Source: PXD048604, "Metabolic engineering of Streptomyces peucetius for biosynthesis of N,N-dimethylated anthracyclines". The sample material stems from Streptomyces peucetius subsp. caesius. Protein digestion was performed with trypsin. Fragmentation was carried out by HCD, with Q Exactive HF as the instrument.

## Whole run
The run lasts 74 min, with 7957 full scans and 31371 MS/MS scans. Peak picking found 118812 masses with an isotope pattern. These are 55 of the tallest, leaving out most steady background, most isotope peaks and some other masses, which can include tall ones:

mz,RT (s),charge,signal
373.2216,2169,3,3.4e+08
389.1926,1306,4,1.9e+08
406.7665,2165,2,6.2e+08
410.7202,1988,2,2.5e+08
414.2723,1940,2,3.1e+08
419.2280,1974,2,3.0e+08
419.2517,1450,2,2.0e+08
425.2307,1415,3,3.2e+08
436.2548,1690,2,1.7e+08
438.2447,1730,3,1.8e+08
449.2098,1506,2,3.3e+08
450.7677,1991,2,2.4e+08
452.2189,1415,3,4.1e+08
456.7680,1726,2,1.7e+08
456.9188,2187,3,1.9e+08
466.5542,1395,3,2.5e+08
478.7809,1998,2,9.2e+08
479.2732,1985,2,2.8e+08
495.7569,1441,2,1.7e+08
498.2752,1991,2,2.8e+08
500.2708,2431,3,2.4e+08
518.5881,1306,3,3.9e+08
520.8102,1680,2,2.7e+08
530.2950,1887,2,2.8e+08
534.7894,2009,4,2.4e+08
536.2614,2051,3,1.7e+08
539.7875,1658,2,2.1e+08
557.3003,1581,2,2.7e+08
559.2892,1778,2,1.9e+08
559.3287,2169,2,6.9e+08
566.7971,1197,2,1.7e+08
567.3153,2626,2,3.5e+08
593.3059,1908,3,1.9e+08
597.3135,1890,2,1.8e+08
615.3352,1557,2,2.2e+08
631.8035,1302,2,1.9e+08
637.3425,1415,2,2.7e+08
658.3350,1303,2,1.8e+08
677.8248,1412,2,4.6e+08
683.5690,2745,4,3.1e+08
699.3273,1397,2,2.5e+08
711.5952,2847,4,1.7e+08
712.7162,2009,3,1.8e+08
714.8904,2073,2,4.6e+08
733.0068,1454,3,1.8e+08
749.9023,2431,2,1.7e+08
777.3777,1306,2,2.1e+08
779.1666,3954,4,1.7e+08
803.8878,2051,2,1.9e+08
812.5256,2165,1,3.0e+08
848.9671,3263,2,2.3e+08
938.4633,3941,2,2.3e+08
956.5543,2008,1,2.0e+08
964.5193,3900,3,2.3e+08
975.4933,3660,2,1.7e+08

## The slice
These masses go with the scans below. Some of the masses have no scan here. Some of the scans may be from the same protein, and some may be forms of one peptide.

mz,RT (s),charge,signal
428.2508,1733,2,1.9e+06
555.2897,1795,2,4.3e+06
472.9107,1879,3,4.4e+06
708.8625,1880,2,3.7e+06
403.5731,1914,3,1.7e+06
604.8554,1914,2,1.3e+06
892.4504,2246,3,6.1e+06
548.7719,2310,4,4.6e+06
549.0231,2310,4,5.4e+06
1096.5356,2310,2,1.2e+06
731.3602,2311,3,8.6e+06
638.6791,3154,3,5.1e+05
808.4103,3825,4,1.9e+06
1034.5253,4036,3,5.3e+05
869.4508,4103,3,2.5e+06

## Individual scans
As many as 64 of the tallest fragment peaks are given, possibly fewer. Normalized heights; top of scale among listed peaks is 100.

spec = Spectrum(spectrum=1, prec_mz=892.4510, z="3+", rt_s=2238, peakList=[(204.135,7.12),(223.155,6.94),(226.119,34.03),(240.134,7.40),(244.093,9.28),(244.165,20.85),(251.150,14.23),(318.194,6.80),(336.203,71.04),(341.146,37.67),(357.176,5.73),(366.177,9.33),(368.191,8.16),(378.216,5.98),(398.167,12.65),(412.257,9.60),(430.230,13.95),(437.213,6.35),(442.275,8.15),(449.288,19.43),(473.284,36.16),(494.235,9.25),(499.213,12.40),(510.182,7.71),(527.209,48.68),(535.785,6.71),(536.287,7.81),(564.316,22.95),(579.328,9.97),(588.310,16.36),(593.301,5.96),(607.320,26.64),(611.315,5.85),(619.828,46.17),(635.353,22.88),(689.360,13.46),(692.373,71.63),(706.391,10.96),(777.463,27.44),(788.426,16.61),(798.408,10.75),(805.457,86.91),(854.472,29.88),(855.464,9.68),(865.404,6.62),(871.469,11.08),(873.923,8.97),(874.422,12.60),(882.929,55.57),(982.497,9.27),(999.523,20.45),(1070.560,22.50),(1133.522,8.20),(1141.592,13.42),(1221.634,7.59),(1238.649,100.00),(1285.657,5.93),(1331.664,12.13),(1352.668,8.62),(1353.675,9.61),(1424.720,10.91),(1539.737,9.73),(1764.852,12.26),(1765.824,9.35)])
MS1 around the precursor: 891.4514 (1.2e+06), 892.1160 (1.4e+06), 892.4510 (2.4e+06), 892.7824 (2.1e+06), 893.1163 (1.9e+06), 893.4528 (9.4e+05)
Peak labels: 871.469 [y7], 1285.657 [b12]
First choice: MATPTLEKREAGFADSPYITATFR as its M+2 isotope
Match probability: 60%

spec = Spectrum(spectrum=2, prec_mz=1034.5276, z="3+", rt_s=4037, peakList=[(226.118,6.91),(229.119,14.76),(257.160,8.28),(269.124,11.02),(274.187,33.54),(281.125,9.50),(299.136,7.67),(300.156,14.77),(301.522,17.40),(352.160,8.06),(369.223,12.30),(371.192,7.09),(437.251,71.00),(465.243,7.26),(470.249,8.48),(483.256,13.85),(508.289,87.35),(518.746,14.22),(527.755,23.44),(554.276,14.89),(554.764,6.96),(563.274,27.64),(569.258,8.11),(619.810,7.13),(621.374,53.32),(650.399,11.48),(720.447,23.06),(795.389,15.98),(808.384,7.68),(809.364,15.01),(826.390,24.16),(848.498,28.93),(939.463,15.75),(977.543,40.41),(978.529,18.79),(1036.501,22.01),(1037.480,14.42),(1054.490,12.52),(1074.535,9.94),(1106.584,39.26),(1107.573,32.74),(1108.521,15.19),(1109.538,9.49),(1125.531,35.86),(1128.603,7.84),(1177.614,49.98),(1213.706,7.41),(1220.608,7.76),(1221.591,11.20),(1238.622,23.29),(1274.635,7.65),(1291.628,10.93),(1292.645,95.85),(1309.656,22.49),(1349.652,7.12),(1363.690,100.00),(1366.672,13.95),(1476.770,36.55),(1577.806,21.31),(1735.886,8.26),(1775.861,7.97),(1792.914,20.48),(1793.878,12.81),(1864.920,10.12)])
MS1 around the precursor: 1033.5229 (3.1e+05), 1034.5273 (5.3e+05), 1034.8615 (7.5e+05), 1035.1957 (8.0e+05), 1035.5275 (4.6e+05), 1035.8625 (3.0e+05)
Peak labels: 274.187 [y2 +VR], 437.251 [y3 +Y], 508.289 [y4 +A], 621.374 [y5 +L], 720.447 [y6 +V], 848.498 [y7 +Q], 977.543 [y8 +E], 1106.584 [y9 +E], 1177.614 [y10 +A], 1292.645 [y11 +D], 1363.690 [y12 +A], 1476.770 [y13 +L], 1577.806 [y14 +T], 1735.886 [y16 +GT], 1792.914 [y17 +G], 569.258 [b5], 826.390 [b8 +SGL], 939.463 [b9 +L], 1054.490 [b10 +D], 527.755 [b10++], 1125.531 [b11 +A], 563.274 [b11++], 1238.622 [b12 +L], 619.810 [b12++], 1309.656 [b13 +A], 1366.672 [b14 +G], 257.160 [y2-NH3], 1274.635 [y11-H2O], 1775.861 [y17-NH3], 808.384 [b8-H2O], 809.364 [b8-NH3], 1036.501 [b10-H2O], 1037.480 [b10-NH3], 518.746 [b10-H2O++], 1108.521 [b11-NH3], 554.276 [b11-H2O++], 554.764 [b11-NH3++], 1220.608 [b12-H2O], 1221.591 [b12-NH3], 1291.628 [b13-H2O], 1349.652 [b14-NH3], 229.119 [int. LD], 300.156 [int. LDA], 371.192 [int. DALA]
First choice: QMHTASGLLDALAGGTTLADAEEQVLAYVR
Match probability: 99%

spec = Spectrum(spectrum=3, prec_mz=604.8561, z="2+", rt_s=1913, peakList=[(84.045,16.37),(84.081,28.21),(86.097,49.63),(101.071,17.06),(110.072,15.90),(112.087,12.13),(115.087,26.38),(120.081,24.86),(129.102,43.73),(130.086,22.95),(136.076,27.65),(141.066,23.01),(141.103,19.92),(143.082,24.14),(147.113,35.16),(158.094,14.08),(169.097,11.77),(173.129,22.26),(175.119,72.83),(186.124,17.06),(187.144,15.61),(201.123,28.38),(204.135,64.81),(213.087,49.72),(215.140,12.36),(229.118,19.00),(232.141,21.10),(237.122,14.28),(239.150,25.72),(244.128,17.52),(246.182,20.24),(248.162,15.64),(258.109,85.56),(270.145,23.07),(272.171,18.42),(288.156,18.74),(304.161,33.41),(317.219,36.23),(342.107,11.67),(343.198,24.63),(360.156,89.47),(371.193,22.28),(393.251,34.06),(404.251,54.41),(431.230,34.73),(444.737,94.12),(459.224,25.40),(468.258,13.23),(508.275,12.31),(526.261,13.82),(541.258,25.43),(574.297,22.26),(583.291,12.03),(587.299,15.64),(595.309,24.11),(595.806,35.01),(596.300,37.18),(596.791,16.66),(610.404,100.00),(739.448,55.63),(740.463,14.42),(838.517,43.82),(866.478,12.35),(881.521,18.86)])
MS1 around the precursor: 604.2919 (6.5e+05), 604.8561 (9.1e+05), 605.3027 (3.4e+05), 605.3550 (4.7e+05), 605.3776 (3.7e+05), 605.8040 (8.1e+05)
Peak labels: 175.119 [y1 +R], 272.171 [y2 +P], 610.404 [y5 +PIK], 739.448 [y6 +E], 838.517 [y7 +V], 143.082 [b2 +AA], 258.109 [b3 +D], 371.193 [b4 +L], 158.094 [y1-NH3], 115.087 [a2], 343.198 [a4], 84.045 [imm E-H2O], 84.081 [imm K-NH3], 86.097 [imm L/I], 112.087 [imm R-NH3]
First choice: AADLVEPIKPR
Match probability: 99%

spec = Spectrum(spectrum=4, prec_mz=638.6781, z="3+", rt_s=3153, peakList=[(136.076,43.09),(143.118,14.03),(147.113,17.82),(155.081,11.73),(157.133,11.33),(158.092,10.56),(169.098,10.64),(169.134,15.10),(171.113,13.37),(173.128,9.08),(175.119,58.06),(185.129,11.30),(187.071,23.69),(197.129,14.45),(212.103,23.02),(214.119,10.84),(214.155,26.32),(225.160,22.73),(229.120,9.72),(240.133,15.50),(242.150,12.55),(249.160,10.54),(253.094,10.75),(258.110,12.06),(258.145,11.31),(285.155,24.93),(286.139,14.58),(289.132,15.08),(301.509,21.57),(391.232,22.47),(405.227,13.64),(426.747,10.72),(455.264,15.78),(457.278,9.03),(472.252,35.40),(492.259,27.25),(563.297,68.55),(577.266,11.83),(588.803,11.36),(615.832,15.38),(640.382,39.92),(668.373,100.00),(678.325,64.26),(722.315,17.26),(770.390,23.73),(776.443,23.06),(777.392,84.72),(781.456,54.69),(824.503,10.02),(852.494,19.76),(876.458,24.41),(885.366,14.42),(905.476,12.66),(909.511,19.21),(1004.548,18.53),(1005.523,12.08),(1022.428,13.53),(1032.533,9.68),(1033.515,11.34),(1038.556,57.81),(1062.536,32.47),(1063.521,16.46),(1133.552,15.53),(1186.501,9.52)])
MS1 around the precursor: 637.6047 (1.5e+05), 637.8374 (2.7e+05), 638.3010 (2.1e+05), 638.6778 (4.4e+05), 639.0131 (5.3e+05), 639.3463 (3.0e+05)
Peak labels: 175.119 [y1 +R], 876.458 [y8], 1133.552 [y11 +AAD], 185.129 [b2 +IA], 781.456 [b8], 852.494 [b9 +A], 1038.556 [b11 +AD], 158.092 [y1-NH3], 157.133 [a2], 824.503 [a9], 242.150 [int. AAV], 258.110 [int. AAD]
First choice: IALAAVQNAADFVAGETPR
Match probability: 85%
Lower-ranked matches: IALAAVQNAADVFAGETPR (prob. 5%)

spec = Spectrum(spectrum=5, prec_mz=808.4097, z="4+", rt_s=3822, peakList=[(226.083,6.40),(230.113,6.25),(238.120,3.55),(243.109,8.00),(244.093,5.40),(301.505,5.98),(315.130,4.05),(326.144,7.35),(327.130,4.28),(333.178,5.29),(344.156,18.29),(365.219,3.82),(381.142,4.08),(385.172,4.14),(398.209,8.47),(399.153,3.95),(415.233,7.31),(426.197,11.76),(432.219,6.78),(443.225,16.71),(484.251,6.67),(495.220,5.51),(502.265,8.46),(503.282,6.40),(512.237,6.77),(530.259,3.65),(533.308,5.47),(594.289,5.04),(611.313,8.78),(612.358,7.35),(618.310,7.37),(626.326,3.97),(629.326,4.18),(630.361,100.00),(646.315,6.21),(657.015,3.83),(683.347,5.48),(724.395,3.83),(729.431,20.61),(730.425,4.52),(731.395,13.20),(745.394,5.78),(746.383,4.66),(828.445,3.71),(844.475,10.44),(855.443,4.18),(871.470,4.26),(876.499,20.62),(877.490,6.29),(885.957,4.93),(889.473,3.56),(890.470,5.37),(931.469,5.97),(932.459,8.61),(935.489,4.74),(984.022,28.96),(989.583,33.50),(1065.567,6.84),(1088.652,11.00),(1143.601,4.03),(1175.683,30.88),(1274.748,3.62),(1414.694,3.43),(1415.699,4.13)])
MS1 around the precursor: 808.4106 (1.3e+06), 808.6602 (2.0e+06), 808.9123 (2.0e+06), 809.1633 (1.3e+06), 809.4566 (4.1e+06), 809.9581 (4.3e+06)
Peak labels: 828.445 [y13++], 885.957 [y14++ +D], 935.489 [y15++ +V], 984.022 [y16++ +P], 243.109 [b2 +NQ], 344.156 [b3 +T], 226.083 [b2-NH3], 326.144 [b3-H2O], 327.130 [b3-NH3]
First choice: NQTWSQYGDALPVDVFLREESIEHIQR
Match probability: 60%

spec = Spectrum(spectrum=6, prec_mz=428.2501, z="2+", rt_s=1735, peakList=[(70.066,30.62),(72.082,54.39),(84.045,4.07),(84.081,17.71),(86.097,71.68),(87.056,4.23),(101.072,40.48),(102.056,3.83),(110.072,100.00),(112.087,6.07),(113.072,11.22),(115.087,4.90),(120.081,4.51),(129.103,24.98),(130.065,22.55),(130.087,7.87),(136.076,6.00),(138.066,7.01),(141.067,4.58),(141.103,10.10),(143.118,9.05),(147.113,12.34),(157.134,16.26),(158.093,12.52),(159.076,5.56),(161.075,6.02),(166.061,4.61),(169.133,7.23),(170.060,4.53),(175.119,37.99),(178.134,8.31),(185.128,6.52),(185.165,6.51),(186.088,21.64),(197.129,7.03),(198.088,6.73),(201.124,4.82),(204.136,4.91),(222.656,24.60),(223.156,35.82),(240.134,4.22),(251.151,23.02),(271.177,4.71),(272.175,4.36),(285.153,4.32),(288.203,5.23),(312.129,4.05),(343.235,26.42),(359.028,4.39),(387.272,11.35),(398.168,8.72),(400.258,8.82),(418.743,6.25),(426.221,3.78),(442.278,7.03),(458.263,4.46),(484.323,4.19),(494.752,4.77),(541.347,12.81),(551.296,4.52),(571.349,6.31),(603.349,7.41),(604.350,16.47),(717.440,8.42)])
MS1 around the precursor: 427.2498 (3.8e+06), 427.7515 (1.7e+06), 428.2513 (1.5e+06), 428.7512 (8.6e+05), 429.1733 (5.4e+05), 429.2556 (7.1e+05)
Peak labels: no ion series assigned
First choice: none found

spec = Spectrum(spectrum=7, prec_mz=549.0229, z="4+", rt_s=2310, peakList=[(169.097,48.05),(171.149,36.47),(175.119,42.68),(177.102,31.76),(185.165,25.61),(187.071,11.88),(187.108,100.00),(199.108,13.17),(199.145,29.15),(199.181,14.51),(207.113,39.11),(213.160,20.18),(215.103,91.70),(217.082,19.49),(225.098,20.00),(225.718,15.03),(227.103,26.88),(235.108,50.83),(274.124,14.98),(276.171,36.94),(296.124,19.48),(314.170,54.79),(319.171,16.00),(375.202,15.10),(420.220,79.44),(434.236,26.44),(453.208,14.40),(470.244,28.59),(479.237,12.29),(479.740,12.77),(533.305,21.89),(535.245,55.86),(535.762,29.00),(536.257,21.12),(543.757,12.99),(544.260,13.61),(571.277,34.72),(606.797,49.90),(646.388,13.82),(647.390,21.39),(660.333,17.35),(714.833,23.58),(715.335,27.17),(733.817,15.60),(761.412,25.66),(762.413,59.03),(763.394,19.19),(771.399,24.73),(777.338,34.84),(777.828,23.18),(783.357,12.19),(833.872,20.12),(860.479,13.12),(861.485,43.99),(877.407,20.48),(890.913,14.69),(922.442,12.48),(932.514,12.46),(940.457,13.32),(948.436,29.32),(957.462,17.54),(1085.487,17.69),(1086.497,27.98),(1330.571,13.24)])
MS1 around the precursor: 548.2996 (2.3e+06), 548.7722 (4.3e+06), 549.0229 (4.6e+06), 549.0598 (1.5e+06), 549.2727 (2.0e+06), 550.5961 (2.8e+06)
Peak labels: 175.119 [y1 +R], 319.171 [y3 +SG], 420.220 [y4 +T], 535.245 [y5 +D], 877.407 [y8 +DNL], 948.436 [y9 +A], 1085.487 [y10 +H], 733.817 [y13++ +HDE], 777.338 [y14++ +S], 833.872 [y15++ +L], 215.103 [b2 +VD], 314.170 [b3 +V], 187.108 [a2], 544.260 [precursor-H2O++++], 453.208 [int. LSHD], 1086.497 [y10 13C]
First choice: VDVVLLSHDEHADNLDTSGR as its M+1 isotope
Match probability: 99%

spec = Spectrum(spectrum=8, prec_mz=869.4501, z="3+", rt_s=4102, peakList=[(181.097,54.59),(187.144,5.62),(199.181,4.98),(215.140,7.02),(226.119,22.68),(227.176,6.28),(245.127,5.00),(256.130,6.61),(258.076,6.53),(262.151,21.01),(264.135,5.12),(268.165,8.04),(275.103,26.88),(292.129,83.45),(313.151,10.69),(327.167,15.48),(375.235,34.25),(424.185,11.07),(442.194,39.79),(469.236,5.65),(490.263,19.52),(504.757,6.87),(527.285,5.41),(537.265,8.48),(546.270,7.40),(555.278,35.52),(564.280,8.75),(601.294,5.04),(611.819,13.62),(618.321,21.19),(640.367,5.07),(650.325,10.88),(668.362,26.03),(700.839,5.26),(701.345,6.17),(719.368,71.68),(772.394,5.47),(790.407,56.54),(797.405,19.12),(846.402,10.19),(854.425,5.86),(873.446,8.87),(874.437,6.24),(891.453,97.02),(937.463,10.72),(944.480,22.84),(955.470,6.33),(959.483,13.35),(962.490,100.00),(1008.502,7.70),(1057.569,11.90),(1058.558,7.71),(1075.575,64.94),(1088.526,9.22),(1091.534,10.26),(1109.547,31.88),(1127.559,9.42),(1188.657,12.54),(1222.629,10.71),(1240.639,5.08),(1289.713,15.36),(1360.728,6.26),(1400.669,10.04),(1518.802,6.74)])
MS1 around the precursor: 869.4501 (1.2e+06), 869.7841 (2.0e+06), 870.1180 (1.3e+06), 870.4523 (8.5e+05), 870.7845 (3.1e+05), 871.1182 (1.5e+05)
Peak labels: 262.151 [y2 +SR], 375.235 [y3 +L], 490.263 [y4 +D], 618.321 [y5 +Q], 719.368 [y6 +T], 790.407 [y7 +A], 891.453 [y8 +T], 962.490 [y9 +A], 1075.575 [y10 +L], 1188.657 [y11 +L], 1289.713 [y12 +T], 1518.802 [y15 +GTA], 292.129 [b2 +YQ], 846.402 [b7], 959.483 [b8 +L], 1088.526 [b9 +E], 245.127 [y2-NH3], 601.294 [y5-NH3], 772.394 [y7-H2O], 873.446 [y8-H2O], 944.480 [y9-H2O], 1057.569 [y10-H2O], 275.103 [b2-NH3], 1400.669 [b13-H2O], 264.135 [a2], 187.144 [int. TL-CO], 199.181 [int. LL-CO], 215.140 [int. TL], 226.119 [int. QP], 227.176 [int. LL], 327.167 [int. PQT], 442.194 [int. PQTD], 555.278 [int. PQTDL], 668.362 [int. PQTDLL]
First choice: YQPQTDLLEGTATLLATATQDLSR
Match probability: 99%

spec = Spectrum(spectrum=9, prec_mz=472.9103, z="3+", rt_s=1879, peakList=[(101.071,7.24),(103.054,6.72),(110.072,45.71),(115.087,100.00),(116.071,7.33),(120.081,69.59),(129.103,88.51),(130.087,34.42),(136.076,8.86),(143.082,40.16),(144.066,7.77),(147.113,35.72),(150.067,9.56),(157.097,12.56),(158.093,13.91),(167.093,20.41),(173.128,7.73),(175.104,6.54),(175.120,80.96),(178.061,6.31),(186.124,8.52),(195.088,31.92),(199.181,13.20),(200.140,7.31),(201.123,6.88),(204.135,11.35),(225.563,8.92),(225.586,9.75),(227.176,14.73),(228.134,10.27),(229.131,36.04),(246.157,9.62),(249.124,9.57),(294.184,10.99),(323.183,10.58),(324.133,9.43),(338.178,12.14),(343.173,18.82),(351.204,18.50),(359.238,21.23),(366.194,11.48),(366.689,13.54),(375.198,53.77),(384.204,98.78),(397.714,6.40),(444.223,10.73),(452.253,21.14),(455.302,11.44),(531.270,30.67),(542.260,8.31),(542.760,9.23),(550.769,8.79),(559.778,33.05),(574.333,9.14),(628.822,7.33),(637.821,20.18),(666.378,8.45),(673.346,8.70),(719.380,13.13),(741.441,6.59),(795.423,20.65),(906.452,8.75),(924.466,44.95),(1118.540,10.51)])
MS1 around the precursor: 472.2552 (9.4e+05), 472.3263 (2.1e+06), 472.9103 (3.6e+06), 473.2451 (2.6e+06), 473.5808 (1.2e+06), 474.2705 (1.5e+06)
Peak labels: 147.113 [y1 +K], 294.184 [y2 +F], 351.204 [y3 +G], 452.253 [y4 +T], 666.378 [y6 +TL], 795.423 [y7 +E], 924.466 [y8 +E], 531.270 [y9++ +H], 1118.540 [y10 +G], 559.778 [y10++], 637.821 [y12++ +GV], 673.346 [y13++ +A], 143.082 [b2 +AA], 129.103 [y1-H2O], 130.087 [y1-NH3], 906.452 [y8-H2O], 550.769 [y10-H2O++], 628.822 [y12-H2O++], 338.178 [b5-H2O], 115.087 [a2], 157.097 [int. GV], 167.093 [int. GH-CO], 195.088 [int. GH], 228.134 [int. AGV], 324.133 [int. GHE], 110.072 [imm H], 120.081 [imm F]
First choice: AAGVGHEETLTGFK
Match probability: 99%

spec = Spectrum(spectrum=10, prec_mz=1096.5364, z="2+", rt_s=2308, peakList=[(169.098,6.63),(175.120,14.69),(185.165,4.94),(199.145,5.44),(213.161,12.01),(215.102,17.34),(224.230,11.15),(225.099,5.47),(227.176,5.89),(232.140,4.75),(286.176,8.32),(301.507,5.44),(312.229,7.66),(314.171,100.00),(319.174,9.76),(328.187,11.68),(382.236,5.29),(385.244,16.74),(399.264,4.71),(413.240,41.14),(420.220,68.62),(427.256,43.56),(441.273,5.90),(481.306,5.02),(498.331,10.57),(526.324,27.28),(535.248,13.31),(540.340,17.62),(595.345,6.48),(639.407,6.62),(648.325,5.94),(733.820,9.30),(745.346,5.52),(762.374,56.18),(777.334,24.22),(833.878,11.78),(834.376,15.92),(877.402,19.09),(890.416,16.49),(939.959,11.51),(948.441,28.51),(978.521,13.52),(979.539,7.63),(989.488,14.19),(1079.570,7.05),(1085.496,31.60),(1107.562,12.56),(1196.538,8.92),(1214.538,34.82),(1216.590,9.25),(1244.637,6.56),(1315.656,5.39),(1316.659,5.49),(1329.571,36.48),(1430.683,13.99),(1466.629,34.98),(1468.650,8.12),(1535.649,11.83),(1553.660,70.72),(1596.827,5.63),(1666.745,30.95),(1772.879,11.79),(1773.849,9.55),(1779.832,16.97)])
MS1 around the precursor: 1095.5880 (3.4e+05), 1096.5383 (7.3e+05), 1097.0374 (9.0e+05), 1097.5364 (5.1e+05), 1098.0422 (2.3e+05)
Peak labels: 175.120 [y1 +R], 232.140 [y2 +G], 319.174 [y3 +S], 420.220 [y4 +T], 535.248 [y5 +D], 648.325 [y6 +L], 762.374 [y7 +N], 877.402 [y8 +D], 948.441 [y9 +A], 1085.496 [y10 +H], 1214.538 [y11 +E], 1329.571 [y12 +D], 1466.629 [y13 +H], 733.820 [y13++], 1553.660 [y14 +S], 777.334 [y14++], 1666.745 [y15 +L], 833.878 [y15++], 1779.832 [y16 +L], 890.416 [y16++], 939.959 [y17++ +V], 989.488 [y18++ +V], 215.102 [b2 +VD], 314.171 [b3 +V], 413.240 [b4 +V], 526.324 [b5 +L], 639.407 [b6 +L], 978.521 [b9 +SHD], 1107.562 [b10 +E], 1244.637 [b11 +H], 1315.656 [b12 +A], 1430.683 [b13 +D], 745.346 [y7-NH3], 1196.538 [y11-H2O], 1535.649 [y14-H2O], 286.176 [a3], 385.244 [a4], 498.331 [a5], 1079.570 [a10], 185.165 [int. VL-CO], 199.145 [int. VV], 213.161 [int. VL], 225.099 [int. SH], 227.176 [int. LL], 312.229 [int. VVL], 427.256 [int. DVVL], 834.376 [y15++ 13C], 1316.659 [b12 13C]
First choice: VDVVLLSHDEHADNLDTSGR
Match probability: 99%

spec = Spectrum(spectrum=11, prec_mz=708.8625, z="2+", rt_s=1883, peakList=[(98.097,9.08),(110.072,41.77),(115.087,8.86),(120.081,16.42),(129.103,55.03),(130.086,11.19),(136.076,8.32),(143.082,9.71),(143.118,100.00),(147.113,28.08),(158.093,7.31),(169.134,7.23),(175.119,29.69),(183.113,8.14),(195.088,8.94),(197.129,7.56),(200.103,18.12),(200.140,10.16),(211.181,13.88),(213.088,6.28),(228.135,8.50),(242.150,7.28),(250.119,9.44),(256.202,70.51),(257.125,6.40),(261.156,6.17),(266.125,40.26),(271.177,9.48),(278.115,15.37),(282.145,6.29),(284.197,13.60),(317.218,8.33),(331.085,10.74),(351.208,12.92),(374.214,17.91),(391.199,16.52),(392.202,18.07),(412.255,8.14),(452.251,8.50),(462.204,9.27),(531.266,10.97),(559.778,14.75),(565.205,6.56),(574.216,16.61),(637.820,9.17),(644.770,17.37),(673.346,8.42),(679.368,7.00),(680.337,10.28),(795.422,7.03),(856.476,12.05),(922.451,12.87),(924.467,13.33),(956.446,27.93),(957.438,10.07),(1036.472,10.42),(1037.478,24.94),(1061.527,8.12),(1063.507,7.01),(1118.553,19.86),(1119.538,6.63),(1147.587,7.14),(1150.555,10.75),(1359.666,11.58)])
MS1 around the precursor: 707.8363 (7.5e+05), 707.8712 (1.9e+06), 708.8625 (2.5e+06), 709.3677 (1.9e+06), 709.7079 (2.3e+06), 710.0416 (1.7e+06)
Same neutral mass as scan 9, in a different charge state and at about the same time. Shared peaks include scan 9's y4, y7, y8, y9++, y10, y10++, y12++ and y13++.
Peak labels: 147.113 [y1 +K], 452.251 [y4 +TGF], 795.422 [y7 +ETL], 924.467 [y8 +E], 1061.527 [y9 +H], 531.266 [y9++], 1118.553 [y10 +G], 559.778 [y10++], 637.820 [y12++ +GV], 673.346 [y13++ +A], 143.082 [b2 +AA], 200.103 [b3 +G], 129.103 [y1-H2O], 130.086 [y1-NH3], 115.087 [a2], 228.135 [int. AGV], 110.072 [imm H], 120.081 [imm F]
First choice: AAGVGHEETLTGFK
Match probability: 99%

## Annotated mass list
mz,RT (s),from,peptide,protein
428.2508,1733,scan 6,unknown,-
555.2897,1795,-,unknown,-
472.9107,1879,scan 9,AAGVGHEETLTGFK,-
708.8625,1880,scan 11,AAGVGHEETLTGFK,-
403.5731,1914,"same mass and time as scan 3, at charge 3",AADLVEPIKPR,-
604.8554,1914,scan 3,AADLVEPIKPR,-
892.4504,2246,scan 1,MATPTLEKREAGFADSPYITATFR as its M+2 isotope (uncertain),"Fumarate reductase iron-sulfur subunit (A0ABY6IAD2), if the peptide is right"
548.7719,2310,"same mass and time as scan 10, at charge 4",VDVVLLSHDEHADNLDTSGR,-
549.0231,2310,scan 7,VDVVLLSHDEHADNLDTSGR as its M+1 isotope,-
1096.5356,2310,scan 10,VDVVLLSHDEHADNLDTSGR,-
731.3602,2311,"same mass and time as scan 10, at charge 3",VDVVLLSHDEHADNLDTSGR,-
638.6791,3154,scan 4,IALAAVQNAADFVAGETPR,-
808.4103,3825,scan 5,NQTWSQYGDALPVDVFLREESIEHIQR (uncertain),-
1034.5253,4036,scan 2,QMHTASGLLDALAGGTTLADAEEQVLAYVR,-
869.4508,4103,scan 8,YQPQTDLLEGTATLLATATQDLSR,-